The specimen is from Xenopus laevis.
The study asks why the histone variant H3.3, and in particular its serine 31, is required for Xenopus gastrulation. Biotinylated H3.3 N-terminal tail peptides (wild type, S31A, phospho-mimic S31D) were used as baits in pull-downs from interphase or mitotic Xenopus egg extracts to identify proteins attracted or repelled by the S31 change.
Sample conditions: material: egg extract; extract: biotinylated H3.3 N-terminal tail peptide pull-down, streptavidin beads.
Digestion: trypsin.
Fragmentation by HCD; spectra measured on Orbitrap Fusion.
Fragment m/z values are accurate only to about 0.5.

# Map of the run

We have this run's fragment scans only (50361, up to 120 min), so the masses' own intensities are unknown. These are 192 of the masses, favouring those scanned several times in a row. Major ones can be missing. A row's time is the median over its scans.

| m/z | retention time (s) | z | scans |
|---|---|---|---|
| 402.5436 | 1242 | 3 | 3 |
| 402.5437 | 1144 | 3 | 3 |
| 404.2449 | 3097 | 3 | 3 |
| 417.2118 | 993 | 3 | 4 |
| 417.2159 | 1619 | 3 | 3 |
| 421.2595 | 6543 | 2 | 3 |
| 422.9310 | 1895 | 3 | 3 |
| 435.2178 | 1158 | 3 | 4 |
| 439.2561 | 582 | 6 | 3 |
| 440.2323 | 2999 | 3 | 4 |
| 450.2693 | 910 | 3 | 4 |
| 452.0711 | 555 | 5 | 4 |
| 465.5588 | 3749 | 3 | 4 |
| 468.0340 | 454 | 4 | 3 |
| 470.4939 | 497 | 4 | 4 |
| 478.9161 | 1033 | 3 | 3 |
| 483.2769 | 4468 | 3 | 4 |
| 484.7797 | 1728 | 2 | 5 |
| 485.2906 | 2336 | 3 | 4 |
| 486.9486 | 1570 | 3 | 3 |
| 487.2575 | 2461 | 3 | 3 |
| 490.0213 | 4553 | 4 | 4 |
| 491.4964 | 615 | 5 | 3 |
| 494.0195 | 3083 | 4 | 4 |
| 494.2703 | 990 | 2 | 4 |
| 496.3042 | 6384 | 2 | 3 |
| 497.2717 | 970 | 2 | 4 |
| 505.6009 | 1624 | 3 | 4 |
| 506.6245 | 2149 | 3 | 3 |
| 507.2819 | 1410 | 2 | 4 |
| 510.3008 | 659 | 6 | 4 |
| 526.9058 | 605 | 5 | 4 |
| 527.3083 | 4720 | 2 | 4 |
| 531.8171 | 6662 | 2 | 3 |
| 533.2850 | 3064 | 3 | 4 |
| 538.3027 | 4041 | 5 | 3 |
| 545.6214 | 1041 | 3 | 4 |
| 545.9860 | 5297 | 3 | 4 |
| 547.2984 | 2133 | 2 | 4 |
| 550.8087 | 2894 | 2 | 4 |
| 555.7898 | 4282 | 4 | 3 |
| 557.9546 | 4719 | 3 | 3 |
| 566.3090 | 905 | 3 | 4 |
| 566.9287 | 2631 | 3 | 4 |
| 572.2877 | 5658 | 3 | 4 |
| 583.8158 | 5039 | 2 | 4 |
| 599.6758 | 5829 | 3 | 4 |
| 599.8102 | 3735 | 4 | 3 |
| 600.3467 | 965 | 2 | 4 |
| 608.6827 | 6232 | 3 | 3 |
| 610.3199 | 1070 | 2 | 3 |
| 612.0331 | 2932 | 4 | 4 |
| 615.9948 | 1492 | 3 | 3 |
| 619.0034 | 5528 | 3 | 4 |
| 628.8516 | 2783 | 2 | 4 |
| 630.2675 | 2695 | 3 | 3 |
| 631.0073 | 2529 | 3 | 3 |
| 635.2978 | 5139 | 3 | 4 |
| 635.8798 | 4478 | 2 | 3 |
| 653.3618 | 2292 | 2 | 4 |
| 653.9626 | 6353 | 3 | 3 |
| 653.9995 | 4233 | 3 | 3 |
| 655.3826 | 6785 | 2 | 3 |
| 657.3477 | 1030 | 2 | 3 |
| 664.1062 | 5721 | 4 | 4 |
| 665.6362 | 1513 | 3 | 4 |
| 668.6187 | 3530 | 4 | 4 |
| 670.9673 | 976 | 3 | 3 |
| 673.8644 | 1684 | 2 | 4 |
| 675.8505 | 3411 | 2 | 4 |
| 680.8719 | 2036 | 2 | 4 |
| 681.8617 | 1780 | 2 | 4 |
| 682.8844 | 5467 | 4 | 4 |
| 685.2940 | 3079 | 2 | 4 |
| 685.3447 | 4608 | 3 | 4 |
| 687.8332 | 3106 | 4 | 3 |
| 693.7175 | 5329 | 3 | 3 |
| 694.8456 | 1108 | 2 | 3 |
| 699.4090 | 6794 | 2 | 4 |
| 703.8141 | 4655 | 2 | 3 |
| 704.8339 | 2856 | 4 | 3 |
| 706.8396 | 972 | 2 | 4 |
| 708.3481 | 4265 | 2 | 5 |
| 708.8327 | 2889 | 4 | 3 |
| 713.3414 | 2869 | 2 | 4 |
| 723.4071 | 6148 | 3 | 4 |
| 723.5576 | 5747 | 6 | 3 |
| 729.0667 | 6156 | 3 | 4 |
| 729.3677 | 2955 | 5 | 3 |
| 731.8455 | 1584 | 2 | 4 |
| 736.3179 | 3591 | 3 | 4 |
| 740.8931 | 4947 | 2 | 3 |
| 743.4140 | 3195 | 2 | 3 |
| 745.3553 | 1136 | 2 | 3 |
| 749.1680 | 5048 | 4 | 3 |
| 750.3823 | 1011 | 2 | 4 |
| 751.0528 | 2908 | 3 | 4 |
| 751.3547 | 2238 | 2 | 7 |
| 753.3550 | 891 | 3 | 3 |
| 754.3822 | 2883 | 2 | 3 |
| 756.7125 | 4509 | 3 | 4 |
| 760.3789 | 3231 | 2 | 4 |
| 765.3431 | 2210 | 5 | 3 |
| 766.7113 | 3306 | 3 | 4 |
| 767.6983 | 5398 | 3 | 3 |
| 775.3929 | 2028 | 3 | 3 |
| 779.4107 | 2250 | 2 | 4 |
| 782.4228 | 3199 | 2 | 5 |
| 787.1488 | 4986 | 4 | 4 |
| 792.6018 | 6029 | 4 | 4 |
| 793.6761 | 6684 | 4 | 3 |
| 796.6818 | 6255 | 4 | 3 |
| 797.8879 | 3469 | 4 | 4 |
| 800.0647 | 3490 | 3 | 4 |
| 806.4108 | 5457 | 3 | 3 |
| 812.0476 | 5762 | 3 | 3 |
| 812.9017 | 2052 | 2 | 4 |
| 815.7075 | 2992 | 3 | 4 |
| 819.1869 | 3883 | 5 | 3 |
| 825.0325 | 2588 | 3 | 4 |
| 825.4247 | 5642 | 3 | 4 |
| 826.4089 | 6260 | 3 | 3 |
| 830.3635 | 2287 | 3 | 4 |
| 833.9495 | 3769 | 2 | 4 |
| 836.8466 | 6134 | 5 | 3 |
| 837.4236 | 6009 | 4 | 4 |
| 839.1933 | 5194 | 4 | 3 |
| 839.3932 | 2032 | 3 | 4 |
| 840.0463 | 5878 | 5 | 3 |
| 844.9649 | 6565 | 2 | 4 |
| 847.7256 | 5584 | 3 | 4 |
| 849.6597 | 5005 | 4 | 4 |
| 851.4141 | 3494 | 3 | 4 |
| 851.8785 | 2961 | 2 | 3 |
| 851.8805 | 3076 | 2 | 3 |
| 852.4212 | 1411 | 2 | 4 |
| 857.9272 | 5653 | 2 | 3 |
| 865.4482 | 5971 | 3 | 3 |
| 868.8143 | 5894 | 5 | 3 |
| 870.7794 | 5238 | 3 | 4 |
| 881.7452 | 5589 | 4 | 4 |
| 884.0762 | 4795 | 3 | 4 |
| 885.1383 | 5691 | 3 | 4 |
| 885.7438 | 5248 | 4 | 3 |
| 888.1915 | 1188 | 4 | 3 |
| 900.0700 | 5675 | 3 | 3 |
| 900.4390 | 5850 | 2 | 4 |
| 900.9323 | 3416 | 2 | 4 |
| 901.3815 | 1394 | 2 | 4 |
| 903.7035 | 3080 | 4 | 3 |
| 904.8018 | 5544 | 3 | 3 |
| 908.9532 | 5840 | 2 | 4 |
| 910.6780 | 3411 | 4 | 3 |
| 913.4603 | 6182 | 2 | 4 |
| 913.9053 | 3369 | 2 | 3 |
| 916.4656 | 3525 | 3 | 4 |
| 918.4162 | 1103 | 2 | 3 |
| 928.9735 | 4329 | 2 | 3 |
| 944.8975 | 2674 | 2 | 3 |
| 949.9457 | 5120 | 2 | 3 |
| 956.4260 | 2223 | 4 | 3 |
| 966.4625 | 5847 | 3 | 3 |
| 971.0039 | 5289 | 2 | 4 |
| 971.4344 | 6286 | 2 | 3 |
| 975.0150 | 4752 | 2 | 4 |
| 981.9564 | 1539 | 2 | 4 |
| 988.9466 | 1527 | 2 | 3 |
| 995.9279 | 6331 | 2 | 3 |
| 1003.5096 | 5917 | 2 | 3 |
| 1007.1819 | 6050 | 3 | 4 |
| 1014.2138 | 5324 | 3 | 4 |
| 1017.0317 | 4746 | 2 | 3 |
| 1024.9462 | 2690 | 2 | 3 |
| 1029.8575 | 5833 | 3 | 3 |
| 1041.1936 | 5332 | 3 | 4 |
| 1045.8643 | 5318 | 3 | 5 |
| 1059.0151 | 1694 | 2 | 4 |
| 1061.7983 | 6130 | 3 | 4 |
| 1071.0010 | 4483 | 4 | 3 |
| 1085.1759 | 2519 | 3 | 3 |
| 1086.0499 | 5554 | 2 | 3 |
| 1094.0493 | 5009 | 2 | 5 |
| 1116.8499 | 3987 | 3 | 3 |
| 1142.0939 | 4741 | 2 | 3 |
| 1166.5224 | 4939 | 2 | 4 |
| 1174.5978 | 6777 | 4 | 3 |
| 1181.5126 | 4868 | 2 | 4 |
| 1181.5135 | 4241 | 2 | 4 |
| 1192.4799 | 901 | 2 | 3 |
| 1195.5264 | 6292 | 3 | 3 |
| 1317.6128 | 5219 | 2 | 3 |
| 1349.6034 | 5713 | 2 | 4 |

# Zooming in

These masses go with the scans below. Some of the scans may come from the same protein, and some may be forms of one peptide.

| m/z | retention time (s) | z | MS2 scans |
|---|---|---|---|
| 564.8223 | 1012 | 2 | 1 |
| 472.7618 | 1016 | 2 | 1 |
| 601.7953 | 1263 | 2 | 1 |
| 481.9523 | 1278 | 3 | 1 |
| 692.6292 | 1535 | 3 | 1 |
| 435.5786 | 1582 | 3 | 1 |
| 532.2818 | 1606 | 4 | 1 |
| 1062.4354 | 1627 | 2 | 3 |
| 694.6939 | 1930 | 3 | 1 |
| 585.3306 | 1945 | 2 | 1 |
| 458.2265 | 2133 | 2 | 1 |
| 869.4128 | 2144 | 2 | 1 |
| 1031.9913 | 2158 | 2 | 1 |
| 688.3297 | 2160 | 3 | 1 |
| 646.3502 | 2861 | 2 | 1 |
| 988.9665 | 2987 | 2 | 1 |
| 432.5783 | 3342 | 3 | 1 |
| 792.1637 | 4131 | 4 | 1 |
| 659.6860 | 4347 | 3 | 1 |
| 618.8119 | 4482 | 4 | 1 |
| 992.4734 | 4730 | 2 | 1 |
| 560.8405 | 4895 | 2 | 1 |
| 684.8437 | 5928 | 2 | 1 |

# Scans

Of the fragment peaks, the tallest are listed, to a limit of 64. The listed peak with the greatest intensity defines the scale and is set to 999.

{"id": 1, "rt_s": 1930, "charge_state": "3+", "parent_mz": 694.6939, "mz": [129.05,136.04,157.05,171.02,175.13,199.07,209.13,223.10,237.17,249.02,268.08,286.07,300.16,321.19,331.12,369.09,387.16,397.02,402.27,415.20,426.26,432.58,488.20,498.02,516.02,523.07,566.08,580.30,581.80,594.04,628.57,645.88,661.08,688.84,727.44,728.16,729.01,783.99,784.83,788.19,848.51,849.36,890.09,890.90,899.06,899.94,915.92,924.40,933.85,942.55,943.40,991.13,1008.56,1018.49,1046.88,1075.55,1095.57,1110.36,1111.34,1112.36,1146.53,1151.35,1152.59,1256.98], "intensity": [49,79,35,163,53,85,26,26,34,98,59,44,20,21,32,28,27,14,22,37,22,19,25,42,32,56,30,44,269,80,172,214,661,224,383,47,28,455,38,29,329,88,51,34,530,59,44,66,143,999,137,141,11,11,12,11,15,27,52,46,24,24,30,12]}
Interpretation: TPSTELYKPLRSEGSNFR (prob. 0.99)
Fragment matches:
ion	m/z
Y immonium	136.04
y1-H2O	157.05
a2	171.02
y1	175.13
b2	199.07
b3-H2O	268.08
b3	286.07
b4-H2O	369.09
b4	387.16
b5	516.02
y5	580.30
y10^2	581.80
y16^3	628.57
y11^2	645.88
y17^3	661.08
p-H2O^3	688.84
y12^2	727.44
y13^2	783.99
y14^2	848.51
y15^2	899.06
y16-H2O^2 or y16-NH3^2	933.85
y16^2	942.55
y17^2	991.13

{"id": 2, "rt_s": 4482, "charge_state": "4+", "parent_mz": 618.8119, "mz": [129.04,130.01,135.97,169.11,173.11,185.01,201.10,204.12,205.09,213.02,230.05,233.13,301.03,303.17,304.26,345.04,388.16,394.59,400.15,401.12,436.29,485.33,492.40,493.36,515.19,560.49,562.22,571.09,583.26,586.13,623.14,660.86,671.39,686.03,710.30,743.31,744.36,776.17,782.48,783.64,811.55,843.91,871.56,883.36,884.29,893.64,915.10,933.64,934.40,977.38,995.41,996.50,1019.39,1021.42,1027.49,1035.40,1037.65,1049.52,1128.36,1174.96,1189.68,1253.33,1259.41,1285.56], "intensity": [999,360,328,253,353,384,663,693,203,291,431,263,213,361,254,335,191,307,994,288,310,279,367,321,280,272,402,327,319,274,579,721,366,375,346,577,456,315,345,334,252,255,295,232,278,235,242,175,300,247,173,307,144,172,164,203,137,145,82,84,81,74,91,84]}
Interpretation: DNDFIYHDRVPDLKDLDPVGK isolated at M+1 (prob. 0.99)
Fragment matches:
ion	m/z
y1-H2O	129.04
Y immonium	135.97
y2	204.12
b2-NH3	213.02
b2	230.05
y3	303.17
b3	345.04
y4	400.15
y4 M+1	401.12
y8^2	436.29
y5	515.19
y16^3	623.14
y17^3	660.86
y7	743.31
y15-NH3^2 or y15-H2O^2	843.91
y8	871.56
y16^2	934.40
b17-H2O^2	1027.49

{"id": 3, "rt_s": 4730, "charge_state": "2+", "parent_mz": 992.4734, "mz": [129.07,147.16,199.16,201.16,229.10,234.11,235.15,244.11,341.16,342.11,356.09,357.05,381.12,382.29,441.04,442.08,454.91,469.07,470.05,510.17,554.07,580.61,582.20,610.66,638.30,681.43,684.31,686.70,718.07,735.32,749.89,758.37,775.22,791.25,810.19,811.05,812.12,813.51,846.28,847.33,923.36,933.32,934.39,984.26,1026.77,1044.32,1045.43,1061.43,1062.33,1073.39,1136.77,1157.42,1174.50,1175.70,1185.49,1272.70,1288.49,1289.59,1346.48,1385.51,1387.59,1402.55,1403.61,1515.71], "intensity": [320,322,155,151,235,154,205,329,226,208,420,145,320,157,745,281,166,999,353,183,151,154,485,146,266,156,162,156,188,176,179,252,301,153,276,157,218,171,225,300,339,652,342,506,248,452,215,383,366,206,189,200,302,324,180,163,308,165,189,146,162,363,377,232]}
Interpretation: [-17.0265]-QEDLLNNIQSAHQEFSK (prob. 0.99)
Fragment matches:
ion	m/z
y1-H2O	129.07
y1	147.16
y2	234.11
b3	356.09
b3 M+1	357.05
y3	381.12
b4	469.07
b4 M+1	470.05
y4	510.17
b5	582.20
y5	638.30
y13^2	758.37
y6	775.22
b7	810.19
b7 M+1	811.05
y7	846.28
b8	923.36
y8	933.32
y8 M+1	934.39
y9	1061.43
y10-NH3	1157.42
y10	1174.50
y11	1288.49
y11 M+1	1289.59
b12	1346.48
y12-NH3	1385.51
y12	1402.55
y12 M+1	1403.61
y13	1515.71

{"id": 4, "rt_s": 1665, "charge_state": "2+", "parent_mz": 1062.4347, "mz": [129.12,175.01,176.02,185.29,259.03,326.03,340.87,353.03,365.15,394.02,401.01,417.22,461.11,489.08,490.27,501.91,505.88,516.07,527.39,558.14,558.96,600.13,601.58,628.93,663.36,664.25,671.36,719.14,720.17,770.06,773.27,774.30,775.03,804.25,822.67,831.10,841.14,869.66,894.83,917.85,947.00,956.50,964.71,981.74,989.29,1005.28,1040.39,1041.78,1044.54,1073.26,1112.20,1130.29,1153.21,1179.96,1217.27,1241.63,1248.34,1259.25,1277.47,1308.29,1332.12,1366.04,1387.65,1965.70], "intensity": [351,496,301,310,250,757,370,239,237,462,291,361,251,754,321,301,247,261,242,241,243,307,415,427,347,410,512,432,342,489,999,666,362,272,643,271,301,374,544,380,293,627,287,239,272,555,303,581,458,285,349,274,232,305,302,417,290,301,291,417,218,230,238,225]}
Interpretation: YIHNTYPSGEDQTEYC[+47.9847]R (prob. 0.40)
Fragment matches:
ion	m/z
y1	175.01
b2-H2O	259.03
y2	326.03
y3	489.08
y3 M+1	490.27
y4-H2O	600.13
y5	719.14
y8-H2O	1073.26
y9-H2O	1130.29
b11	1277.47
b12-H2O	1387.65

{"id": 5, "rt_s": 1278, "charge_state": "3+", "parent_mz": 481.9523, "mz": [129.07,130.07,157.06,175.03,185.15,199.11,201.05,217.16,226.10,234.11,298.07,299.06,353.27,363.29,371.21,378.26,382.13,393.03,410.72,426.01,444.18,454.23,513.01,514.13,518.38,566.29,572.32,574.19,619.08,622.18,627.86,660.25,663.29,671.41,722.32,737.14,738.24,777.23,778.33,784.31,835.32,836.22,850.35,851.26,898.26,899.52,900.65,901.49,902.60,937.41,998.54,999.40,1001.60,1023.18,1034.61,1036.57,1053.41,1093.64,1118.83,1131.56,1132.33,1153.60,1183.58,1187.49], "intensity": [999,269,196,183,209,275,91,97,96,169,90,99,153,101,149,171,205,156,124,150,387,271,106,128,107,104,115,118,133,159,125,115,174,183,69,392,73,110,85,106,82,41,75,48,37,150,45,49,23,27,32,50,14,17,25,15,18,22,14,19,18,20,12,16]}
Interpretation: KTSEVDLVKPLSK (prob. 0.99)
Fragment matches:
ion	m/z
y1-H2O	129.07
y2-NH3	217.16
y2	234.11
b3-H2O	299.06
b7-H2O^2	378.26
y7^2	393.03
y4	444.18
y5	572.32
b6	660.25
y6	671.41
y7	784.31
y8	899.52
y8 M+1	900.65
y9	998.54

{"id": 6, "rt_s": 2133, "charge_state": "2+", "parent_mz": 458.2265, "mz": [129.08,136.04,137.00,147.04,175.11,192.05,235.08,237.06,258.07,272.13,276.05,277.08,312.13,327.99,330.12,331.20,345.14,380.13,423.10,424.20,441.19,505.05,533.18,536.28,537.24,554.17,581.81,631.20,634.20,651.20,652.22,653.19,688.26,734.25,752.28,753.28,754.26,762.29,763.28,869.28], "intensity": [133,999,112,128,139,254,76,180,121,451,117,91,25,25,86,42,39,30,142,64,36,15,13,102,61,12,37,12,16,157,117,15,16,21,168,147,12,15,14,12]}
Interpretation: YTDLFEK (prob. 0.98)
Fragment matches:
ion	m/z
y1-H2O	129.08
y1	147.04
a2	237.06
y2-H2O	258.07
y2	276.05
b3	380.13
y3	423.10
y4	536.28
y5	651.20
y6-H2O	734.25
y6	752.28

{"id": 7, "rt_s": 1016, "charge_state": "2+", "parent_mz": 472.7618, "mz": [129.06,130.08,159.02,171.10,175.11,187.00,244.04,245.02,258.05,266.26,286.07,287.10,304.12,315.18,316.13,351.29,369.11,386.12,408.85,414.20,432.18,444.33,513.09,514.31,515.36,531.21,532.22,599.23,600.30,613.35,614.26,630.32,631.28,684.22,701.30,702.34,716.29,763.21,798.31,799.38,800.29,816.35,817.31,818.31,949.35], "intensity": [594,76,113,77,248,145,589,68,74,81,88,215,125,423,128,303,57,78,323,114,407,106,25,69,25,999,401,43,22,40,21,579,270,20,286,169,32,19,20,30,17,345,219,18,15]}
Interpretation: GADAVVKER (prob. 0.99)
Fragment matches:
ion	m/z
b2	129.06
y1	175.11
b3	244.04
y4^2	266.26
y2-H2O	286.07
y2-NH3 or a4	287.10
y2	304.12
b4	315.18
y6^2	351.29
a5	386.12
y7^2	408.85
b5	414.20
y3	432.18
y8^2	444.33
b6	513.09
y4-NH3	514.31
y4-NH3 M+1	515.36
y4	531.21
y4 M+1	532.22
y5	630.32
y5 M+1	631.28
y6	701.30
y6 M+1	702.34
y7-H2O	798.31
y7-NH3	799.38
y7-NH3 M+1	800.29
y7	816.35
y7 M+1	817.31

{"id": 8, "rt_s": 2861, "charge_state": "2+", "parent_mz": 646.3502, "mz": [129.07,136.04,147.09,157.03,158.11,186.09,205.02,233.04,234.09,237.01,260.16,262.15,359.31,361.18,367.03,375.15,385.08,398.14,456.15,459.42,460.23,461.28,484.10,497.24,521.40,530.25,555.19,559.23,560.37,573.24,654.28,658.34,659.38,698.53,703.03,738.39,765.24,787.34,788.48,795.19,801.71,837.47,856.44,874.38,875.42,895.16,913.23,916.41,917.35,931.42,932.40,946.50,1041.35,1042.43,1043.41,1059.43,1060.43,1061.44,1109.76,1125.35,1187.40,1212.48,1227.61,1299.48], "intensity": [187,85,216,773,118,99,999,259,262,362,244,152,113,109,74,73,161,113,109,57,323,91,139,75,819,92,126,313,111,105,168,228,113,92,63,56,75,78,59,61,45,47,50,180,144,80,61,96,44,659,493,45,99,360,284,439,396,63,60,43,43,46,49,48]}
Interpretation: TMQGSEVVTVLK (prob. 0.99)
Fragment matches:
ion	m/z
y1-H2O	129.07
y1	147.09
a2	205.02
b2	233.04
y2	260.16
y3	359.31
b3	361.18
y4	460.23
y4 M+1	461.28
y10-H2O^2	521.40
y10^2	530.25
y5	559.23
y5 M+1	560.37
y6	658.34
y6 M+1	659.38
y7	787.34
y8-H2O	856.44
y8	874.38
b9-NH3	916.41
b9-NH3 M+1	917.35
y9	931.42
y9 M+1	932.40
y10-NH3	1042.43
y10-NH3 M+1	1043.41
y10	1059.43

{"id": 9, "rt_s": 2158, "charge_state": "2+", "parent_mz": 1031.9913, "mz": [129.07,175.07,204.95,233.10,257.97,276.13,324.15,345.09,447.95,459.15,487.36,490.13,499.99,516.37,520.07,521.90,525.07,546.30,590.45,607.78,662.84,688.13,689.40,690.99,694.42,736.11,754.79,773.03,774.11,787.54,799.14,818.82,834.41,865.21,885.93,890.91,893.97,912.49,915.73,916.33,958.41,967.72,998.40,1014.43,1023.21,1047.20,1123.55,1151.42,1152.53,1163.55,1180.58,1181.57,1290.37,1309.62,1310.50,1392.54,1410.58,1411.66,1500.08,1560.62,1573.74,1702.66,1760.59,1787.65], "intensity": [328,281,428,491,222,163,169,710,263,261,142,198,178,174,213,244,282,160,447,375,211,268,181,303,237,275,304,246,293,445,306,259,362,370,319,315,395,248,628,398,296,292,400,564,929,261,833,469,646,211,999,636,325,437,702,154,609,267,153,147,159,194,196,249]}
Interpretation: MTAGEYTEGPPRPLSAEEK (prob. 0.99)
Fragment matches:
ion	m/z
y1-H2O	129.07
a2	204.95
b2	233.10
y2 or a3	276.13
y4-NH3	459.15
b5	490.13
b13^2	694.42
b7-H2O	736.11
y14^2	787.54
b8-H2O	865.21
y8-NH3	912.49
y17^2	916.33
p-H2O^2	1023.21
y10	1123.55
y11-NH3	1163.55
y11	1180.58
y11 M+1	1181.57
y12	1309.62
y13	1410.58
y13 M+1	1411.66
y14	1573.74
y15	1702.66
b17	1787.65

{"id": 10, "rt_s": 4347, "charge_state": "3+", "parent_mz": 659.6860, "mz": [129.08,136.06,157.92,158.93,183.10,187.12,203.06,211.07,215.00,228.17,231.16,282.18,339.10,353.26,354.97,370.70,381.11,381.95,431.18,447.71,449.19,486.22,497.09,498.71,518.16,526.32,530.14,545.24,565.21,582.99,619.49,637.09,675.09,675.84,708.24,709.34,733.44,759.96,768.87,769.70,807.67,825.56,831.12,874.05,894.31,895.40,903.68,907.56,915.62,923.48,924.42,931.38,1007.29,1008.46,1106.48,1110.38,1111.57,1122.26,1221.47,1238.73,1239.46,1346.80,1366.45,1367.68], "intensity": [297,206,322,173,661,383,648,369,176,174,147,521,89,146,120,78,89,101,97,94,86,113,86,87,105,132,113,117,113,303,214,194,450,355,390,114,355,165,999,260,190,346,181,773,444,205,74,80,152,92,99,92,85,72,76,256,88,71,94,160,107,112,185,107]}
Interpretation: MVPLAVQQCLSVYNQRK (prob. 0.99)
Fragment matches:
ion	m/z
Y immonium	136.06
a2	203.06
b2	231.16
y3	431.18
y7^2	447.71
b9^2	486.22
y4	545.24
y15^3	582.99
y10^2	619.49
y5	708.24
y5 M+1	709.34
y12^2	733.44
y13-H2O^2	759.96
y13^2	768.87
y14^2	825.56
y15^2	874.05
y7	894.31
y7 M+1	895.40
y16^2	923.48
y8	1007.29
y9	1110.38
y9 M+1	1111.57
y10-NH3	1221.47
y11	1366.45

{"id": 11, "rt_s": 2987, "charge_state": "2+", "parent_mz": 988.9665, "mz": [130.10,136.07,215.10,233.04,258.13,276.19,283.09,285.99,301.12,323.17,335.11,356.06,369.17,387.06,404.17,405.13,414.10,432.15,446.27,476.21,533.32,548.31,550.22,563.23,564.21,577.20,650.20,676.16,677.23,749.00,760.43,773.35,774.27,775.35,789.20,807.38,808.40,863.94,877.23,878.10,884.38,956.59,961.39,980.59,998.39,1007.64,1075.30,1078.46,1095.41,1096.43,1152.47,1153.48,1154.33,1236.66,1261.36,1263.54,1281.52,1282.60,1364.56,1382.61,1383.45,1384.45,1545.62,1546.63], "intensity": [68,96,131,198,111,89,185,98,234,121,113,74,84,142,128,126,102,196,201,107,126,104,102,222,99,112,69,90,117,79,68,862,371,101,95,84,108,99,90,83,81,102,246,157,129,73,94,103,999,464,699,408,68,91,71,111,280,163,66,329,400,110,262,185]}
Interpretation: MTAGAYTEGPPQPLSAEEK (prob. 0.99)
Fragment matches:
ion	m/z
y1-NH3	130.10
Y immonium	136.07
b2-H2O	215.10
b2	233.04
y2-H2O	258.13
y2	276.19
b3-H2O	285.99
y3-H2O	387.06
a5	404.17
y3	405.13
b5-H2O	414.10
b5	432.15
y4	476.21
y10^2	548.31
y5	563.23
y5 M+1	564.21
b6-H2O	577.20
y6	676.16
y7	773.35
y7 M+1	774.27
b8-H2O	807.38
y8-NH3	884.38
b10-H2O	961.39
y9	998.39
y10-NH3	1078.46
y10	1095.41
y10 M+1	1096.43
y11	1152.47
y11 M+1	1153.48
y12-H2O	1263.54
y12	1281.52
y12 M+1	1282.60
y13-H2O	1364.56
y13	1382.61
y14	1545.62
y14 M+1	1546.63

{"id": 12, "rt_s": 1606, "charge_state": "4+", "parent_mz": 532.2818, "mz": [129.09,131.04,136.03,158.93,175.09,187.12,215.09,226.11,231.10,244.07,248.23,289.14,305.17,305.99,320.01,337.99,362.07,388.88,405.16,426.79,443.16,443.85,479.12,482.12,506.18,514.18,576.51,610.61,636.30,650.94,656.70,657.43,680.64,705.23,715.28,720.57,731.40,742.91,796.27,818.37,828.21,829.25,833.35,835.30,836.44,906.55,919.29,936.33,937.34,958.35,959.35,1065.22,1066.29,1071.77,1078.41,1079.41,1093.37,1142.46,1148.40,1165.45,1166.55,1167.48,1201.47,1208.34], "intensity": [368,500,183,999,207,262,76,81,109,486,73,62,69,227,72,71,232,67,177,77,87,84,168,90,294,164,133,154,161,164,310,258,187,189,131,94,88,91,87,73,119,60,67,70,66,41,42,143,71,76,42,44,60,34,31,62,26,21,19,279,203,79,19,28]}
Interpretation: SAVGRPLDKHETSLETVMR (prob. 0.99)
Fragment matches:
ion	m/z
a2	131.04
b2	158.93
y1	175.09
y2	305.99
y3	405.16
a5	443.16
y4	506.18
y17^3 or y11-H2O^2	656.70
y18^3 or b13-H2O^2	680.64
b8	796.27
y7-NH3	818.37
y14^2	828.21
y7	835.30
y8-NH3	919.29
y8	936.33
y8 M+1	937.34

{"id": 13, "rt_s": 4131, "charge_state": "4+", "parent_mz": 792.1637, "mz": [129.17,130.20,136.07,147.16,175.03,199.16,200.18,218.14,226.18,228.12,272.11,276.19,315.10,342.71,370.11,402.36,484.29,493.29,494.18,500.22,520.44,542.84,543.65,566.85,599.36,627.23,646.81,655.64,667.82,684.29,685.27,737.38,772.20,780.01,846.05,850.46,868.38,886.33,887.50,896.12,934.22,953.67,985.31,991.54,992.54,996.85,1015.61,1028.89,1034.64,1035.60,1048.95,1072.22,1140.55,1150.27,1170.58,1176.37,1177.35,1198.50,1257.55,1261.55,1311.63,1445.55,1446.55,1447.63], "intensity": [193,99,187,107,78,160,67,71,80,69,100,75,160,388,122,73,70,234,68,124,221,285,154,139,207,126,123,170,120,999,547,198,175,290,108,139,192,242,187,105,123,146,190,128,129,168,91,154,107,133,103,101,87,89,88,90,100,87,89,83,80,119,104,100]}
Interpretation: YQSHREAIVILC[+31.9898]KPEAELNAAIPSANPAK (prob. 0.40)
Fragment matches:
ion	m/z
Y immonium	136.07
y1	147.16
y2	218.14
y3	315.10
y7^2	342.71
b8-H2O^2	484.29
b8^2	493.29
y5	500.22
b9^2	542.84
b10^2	599.36
y7	684.29
y7 M+1	685.27
y9-H2O	850.46
y9	868.38
b8 or y19^2	985.31
b17-H2O^2	991.54
b20-H2O^2	1140.55
b12	1445.55
b12 M+1	1446.55

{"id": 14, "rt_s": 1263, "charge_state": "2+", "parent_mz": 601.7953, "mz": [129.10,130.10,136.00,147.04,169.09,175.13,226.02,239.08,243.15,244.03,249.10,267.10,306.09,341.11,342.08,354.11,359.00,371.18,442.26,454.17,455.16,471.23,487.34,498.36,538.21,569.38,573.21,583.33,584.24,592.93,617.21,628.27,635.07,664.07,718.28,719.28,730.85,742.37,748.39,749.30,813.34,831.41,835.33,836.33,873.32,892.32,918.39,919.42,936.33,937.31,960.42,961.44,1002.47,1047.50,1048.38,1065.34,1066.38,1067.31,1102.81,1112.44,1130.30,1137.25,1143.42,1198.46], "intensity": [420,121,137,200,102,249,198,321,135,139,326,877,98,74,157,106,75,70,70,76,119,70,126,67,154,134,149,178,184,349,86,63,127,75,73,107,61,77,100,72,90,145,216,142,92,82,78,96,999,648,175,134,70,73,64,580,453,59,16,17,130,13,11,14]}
Compared with scan 12, this peptide measures about 923.52 Da lighter. Recurring here: that scan's y1, y2, y7 and y8.
Interpretation: HETSLETVMR (prob. 0.99)
Fragment matches:
ion	m/z
y1	175.13
a2	239.08
b2-H2O	249.10
b2	267.10
y2	306.09
b4	455.16
p-H2O^2	592.93
y5-H2O	617.21
y5	635.07
y6	748.39
y7	835.33
y7 M+1	836.33
y8-H2O	918.39
y8-NH3	919.42
y8	936.33
y8 M+1	937.31
y9-H2O	1047.50
y9	1065.34
y9 M+1	1066.38

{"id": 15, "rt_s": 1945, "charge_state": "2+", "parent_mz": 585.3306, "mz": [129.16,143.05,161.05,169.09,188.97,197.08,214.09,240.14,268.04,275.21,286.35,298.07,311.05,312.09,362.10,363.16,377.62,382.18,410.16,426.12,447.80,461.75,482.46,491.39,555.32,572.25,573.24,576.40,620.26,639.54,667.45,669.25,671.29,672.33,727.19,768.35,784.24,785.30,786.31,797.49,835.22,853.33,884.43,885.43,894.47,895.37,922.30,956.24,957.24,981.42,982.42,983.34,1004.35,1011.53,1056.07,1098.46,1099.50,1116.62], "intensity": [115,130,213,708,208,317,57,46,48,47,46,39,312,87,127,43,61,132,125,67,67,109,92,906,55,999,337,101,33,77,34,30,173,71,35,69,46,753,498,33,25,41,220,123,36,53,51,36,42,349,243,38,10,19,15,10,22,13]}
Interpretation: STPVNVPLSQK (prob. 0.99)
Fragment matches:
ion	m/z
a2	161.05
b2	188.97
b3-H2O	268.04
y2	275.21
y3	362.10
y3 M+1	363.16
y9-H2O^2	482.46
y9^2	491.39
y5	572.25
y5 M+1	573.24
p-H2O^2	576.40
y6	671.29
y6 M+1	672.33
y7-NH3	768.35
y7	785.30
y8	884.43
y8 M+1	885.43
b9	895.37
y9	981.42
y9 M+1	982.42

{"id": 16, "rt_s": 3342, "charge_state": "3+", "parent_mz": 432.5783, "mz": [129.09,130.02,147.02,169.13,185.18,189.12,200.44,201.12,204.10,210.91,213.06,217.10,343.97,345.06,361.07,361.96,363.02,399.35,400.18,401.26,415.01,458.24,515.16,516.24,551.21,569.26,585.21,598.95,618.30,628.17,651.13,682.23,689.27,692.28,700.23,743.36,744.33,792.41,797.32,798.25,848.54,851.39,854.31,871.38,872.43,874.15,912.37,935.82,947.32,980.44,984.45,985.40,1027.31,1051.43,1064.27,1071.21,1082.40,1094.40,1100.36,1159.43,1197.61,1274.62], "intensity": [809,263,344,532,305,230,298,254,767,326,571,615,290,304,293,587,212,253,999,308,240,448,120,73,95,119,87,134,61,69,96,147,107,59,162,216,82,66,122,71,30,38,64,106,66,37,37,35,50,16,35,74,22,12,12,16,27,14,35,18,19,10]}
Interpretation: VPDLKDLDPVGK (prob. 0.99)
Fragment matches:
ion	m/z
y1-H2O	129.09
y1	147.02
a2	169.13
y4^2	200.44
y2	204.10
b4^2	213.06
y4	400.18
y4 M+1	401.26
y5	515.16
y11^2	598.95
y6	628.17
y7	743.36
y7 M+1	744.33
y8	871.38
y8 M+1	872.43
y9	984.45

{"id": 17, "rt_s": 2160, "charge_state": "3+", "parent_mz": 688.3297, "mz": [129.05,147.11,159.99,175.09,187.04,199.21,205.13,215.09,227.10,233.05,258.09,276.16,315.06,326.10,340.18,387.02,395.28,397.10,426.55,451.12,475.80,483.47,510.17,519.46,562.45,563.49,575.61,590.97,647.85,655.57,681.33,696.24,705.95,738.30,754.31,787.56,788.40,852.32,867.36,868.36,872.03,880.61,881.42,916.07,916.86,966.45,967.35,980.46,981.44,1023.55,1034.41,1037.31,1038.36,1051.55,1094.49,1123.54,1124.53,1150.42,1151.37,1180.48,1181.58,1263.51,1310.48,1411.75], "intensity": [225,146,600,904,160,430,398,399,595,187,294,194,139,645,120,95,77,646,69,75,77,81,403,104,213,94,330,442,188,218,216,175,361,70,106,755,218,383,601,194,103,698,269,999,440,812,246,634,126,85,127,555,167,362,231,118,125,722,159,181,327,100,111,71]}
Same neutral mass as scan 9, in a different charge state and at about the same time. The peaks in common include that scan's b2, y10, y11, y14^2 and y17^2.
Interpretation: MTAGEYTEGPPRPLSAEEK (prob. 0.99)
Fragment matches:
ion	m/z
y1-H2O	129.05
y1	147.11
a2	205.13
b2-H2O	215.09
b2	233.05
y2-H2O	258.09
y2	276.16
b10-H2O^2	510.17
b10^2	519.46
y10^2	562.45
y11^2	590.97
y12^2	655.57
y13^2	705.95
b7	754.31
y14^2	787.56
y15^2	852.32
y16^2	880.61
y17^2	916.07
y18^2	966.45
b10	1037.31
b10 M+1	1038.36
y10	1123.54
y11	1180.48

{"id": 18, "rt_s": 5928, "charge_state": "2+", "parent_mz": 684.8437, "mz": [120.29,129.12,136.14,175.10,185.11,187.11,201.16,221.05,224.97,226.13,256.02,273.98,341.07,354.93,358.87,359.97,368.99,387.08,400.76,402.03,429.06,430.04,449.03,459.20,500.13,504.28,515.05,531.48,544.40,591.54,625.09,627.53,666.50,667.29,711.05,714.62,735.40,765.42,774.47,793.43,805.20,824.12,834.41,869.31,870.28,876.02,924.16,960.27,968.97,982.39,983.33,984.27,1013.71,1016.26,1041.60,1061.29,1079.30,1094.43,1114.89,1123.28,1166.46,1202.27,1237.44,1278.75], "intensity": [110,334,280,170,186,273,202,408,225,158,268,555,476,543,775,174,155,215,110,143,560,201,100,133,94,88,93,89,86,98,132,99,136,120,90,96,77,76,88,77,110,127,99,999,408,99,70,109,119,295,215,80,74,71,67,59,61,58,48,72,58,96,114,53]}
Interpretation: DSAILPFTFSDR (prob. 0.99)
Fragment matches:
ion	m/z
y1	175.10
b3-H2O	256.02
b3	273.98
b4	387.08
b5	500.13
y5	625.09
y11^2	627.53
y7	869.31
y7 M+1	870.28
y8	982.39
y8 M+1	983.33
b10	1079.30

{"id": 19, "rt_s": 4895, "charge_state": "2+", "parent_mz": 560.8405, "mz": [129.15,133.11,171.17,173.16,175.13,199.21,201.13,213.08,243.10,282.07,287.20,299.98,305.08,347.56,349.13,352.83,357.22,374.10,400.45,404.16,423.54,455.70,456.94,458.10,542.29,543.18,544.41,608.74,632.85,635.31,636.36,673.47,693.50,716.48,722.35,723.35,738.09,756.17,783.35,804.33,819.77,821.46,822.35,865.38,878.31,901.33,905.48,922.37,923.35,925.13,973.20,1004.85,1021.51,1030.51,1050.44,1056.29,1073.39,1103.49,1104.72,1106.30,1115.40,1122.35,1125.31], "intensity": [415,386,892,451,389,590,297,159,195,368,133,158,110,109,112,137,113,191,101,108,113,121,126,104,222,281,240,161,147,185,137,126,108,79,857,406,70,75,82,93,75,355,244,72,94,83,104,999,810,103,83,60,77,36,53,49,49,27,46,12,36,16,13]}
Interpretation: VVTVSLFSLR (prob. 0.99)
Fragment matches:
ion	m/z
a2	171.17
y1	175.13
b2	199.21
b3-H2O	282.07
b3	299.98
y6-H2O^2	352.83
y3-H2O	357.22
y5	635.31
y6	722.35
y6 M+1	723.35
y7-NH3	804.33
y7	821.46
y8-NH3	905.48
y8	922.37
y9	1021.51

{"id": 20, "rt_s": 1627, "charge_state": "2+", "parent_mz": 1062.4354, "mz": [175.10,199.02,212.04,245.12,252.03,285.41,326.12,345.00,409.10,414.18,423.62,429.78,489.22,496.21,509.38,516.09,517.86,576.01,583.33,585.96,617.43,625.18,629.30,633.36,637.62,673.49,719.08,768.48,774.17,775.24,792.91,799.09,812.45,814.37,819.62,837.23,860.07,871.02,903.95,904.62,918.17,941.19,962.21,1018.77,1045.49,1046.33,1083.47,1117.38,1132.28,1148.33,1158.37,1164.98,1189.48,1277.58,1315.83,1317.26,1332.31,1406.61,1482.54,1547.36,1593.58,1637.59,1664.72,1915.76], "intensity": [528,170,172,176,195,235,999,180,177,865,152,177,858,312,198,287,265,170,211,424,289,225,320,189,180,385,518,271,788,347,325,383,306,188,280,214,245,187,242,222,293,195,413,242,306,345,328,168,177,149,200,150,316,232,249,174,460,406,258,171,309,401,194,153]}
Interpretation: YIHNTYPSGEDQTEYC[+47.9847]R (prob. 0.90)
Fragment matches:
ion	m/z
y1	175.10
y2	326.12
b3	414.18
y3	489.22
b5	629.30
y5	719.08
y13^2	799.09
y7	962.21
y9	1148.33
b11	1277.58
y11	1332.31

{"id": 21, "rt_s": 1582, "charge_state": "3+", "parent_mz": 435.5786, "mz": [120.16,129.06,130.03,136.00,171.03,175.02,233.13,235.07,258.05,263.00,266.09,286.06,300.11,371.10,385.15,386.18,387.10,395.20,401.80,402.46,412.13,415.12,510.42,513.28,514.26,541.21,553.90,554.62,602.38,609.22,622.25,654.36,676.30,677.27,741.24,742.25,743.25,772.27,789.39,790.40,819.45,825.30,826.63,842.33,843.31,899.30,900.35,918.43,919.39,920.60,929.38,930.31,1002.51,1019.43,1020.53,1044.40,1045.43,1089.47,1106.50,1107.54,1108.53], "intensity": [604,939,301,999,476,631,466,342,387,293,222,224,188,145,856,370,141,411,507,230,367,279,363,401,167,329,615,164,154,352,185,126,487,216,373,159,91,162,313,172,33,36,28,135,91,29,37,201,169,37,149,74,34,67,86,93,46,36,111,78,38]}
Compared with scan 1, this peptide measures about 777.35 Da lighter. Recurring here: scan 1's b3 and y1. Moved by the same mass, divided by the ion's charge: scan 1's y13^2 to 395.20 (y6^2 here), y15^2 to 510.42 (y8^2 here), y16^2 to 553.90 (y9^2 here), y17^2 to 602.38 (y10^2 here), y17^3 to 401.80 (y10^3 here).
Interpretation: TPSTELYKPLR (prob. 0.99)
Fragment matches:
ion	m/z
Y immonium	136.00
a2	171.03
y1	175.02
a3	258.05
b3	286.06
y3	385.15
y6^2	395.20
y10^3	401.80
y8^2	510.42
y4	513.28
y4 M+1	514.26
y9^2	553.90
y10^2	602.38
y5	676.30
y5 M+1	677.27
y6	789.39
y6 M+1	790.40
y7-H2O	900.35
y7	918.43
y8-NH3	1002.51
y8	1019.43
y9-NH3	1089.47
y9	1106.50
y9 M+1	1107.54

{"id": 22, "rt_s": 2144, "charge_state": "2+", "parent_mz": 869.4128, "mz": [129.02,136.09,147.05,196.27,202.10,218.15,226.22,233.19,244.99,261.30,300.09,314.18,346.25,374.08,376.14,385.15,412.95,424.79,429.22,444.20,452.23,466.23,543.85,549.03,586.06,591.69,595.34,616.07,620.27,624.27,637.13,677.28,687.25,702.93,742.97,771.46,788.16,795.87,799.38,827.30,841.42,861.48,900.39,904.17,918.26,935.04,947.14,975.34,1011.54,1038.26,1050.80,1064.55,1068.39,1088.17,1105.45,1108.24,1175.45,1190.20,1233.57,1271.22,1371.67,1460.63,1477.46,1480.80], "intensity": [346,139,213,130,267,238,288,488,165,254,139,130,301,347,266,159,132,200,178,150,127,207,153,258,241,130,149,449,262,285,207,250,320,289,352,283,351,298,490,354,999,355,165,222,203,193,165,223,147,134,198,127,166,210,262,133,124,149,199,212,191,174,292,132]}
Interpretation: FLDEEEATDNDLKAK (prob. 0.99)
Fragment matches:
ion	m/z
y1-H2O	129.02
y1	147.05
y2	218.15
a2	233.19
b2	261.30
y3	346.25
b3	376.14
b5-H2O	616.07
y14^2	795.87
y9	975.34
y11	1233.57
y13-NH3	1460.63
y13	1477.46

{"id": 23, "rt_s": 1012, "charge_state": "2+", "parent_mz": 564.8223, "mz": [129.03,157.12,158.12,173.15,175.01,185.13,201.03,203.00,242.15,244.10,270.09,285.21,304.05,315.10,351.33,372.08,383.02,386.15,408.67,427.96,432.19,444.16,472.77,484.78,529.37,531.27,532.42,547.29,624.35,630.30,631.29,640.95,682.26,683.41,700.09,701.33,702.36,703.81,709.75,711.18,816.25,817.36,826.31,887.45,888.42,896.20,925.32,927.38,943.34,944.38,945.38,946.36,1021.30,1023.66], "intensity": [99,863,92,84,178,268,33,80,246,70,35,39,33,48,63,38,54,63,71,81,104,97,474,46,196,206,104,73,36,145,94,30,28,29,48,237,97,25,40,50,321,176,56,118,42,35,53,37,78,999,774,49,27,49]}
Relative to scan 7, this peptide measures about 184.12 Da heavier. The peaks in common include that scan's y3, y4, y5, y6, y6^2, y7, y7^2 and y8^2.
Interpretation: AIGADAVVKER (prob. 0.99)
Fragment matches:
ion	m/z
a2	157.12
y1	175.01
b2	185.13
b3	242.15
a4	285.21
y2	304.05
y6^2	351.33
y7^2	408.67
y3	432.19
y8^2	444.16
y9^2	472.77
y10^2	529.37
y4	531.27
y5	630.30
y6-H2O	683.41
y6	701.33
y6 M+1	702.36
y7	816.25
y7 M+1	817.36
y8	887.45
y8 M+1	888.42
y9-NH3	927.38
y9	944.38
y9 M+1	945.38

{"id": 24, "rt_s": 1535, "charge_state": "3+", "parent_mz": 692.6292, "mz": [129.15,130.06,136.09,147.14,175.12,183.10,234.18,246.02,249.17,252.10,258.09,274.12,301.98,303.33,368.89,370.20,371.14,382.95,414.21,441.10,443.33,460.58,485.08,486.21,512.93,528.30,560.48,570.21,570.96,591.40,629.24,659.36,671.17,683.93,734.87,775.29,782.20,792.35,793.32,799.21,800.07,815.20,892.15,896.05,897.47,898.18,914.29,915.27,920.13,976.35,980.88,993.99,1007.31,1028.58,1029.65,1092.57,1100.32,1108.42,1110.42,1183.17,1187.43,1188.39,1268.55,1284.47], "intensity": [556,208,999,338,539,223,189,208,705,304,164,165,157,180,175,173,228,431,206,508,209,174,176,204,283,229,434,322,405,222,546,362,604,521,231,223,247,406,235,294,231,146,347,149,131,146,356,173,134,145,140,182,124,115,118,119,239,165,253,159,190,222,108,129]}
Compared with scan 20, this peptide measures about 47.99 Da lighter. The peaks in common include scan 20's b3, b5 and y1. Moved by the same mass: scan 20's y3 to 441.10, y5 to 671.17, y7 to 914.29, y9 to 1100.32, y11 to 1284.47.
Interpretation: YIHNTYPSGEDQTEYCR (prob. 0.99)
Fragment matches:
ion	m/z
Y immonium	136.09
y1	175.12
a2	249.17
b3	414.21
y3	441.10
b4	528.30
y4	570.21
b5	629.24
y5	671.17
b6-NH3 or y13^2	775.29
y6-NH3	782.20
b6	792.35
b6 M+1	793.32
y6	799.21
y7	914.29
y7 M+1	915.27
b8	976.35
y9	1100.32
y10	1187.43
y11	1284.47

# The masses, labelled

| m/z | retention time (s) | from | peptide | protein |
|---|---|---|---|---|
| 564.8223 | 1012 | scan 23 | AIGADAVVKER | pdcd6ip |
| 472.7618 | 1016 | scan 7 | GADAVVKER | pdcd6ip |
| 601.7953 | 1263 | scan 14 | HETSLETVMR | pdcd6ip |
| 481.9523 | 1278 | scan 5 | KTSEVDLVKPLSK | pdcd6ip |
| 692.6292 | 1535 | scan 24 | YIHNTYPSGEDQTEYCR | pdcd6ip |
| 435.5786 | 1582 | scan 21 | TPSTELYKPLR | pdcd6ip |
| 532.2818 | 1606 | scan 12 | SAVGRPLDKHETSLETVMR | pdcd6ip |
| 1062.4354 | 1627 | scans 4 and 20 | YIHNTYPSGEDQTEYC[+47.9847]R | pdcd6ip |
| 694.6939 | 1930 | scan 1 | TPSTELYKPLRSEGSNFR | pdcd6ip |
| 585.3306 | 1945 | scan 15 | STPVNVPLSQK | pdcd6ip |
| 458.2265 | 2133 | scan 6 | YTDLFEK | pdcd6ip |
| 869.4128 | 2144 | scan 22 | FLDEEEATDNDLKAK | pdcd6ip |
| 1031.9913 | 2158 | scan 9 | MTAGEYTEGPPRPLSAEEK | Pabpn1l-a |
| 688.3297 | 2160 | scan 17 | MTAGEYTEGPPRPLSAEEK | Pabpn1l-a |
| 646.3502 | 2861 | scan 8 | TMQGSEVVTVLK | pdcd6ip |
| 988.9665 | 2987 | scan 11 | MTAGAYTEGPPQPLSAEEK | a variant or close relative of Pabpn1l-a |
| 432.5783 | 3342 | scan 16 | VPDLKDLDPVGK | pdcd6ip |
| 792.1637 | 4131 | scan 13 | YQSHREAIVILC[+31.9898]KPEAELNAAIPSANPAK (only a guess) | pdcd6ip, if the peptide is right |
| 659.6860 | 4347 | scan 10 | MVPLAVQQCLSVYNQRK | pdcd6ip |
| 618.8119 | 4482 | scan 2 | DNDFIYHDRVPDLKDLDPVGK isolated at M+1 | pdcd6ip |
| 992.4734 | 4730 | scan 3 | [-17.0265]-QEDLLNNIQSAHQEFSK | pdcd6ip |
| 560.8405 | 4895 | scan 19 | VVTVSLFSLR | gpkow |
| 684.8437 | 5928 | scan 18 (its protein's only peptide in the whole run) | DSAILPFTFSDR | Elongator complex protein 5 (A0A8J0U269) (rests on one peptide) |

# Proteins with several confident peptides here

- Scans 1, 2, 3, 5, 6, 7, 8, 10, 12, 14, 15, 16, 20, 21, 22, 23 and 24: 16 peptides of Programmed cell death 6-interacting protein (pdcd6ip, Q9W6C5). These scans cover residues 11-40, 51-69, 313-333, 339-373, 456-470, 478-495, 501-511, 541-552 and 621-637 of its 867 residues. Scans 4 and 13 may belong here too.
- Scans 9, 11 and 17: 2 peptides of Embryonic polyadenylate-binding protein 2-A (Pabpn1l-a, Q804A5) or of its close relatives.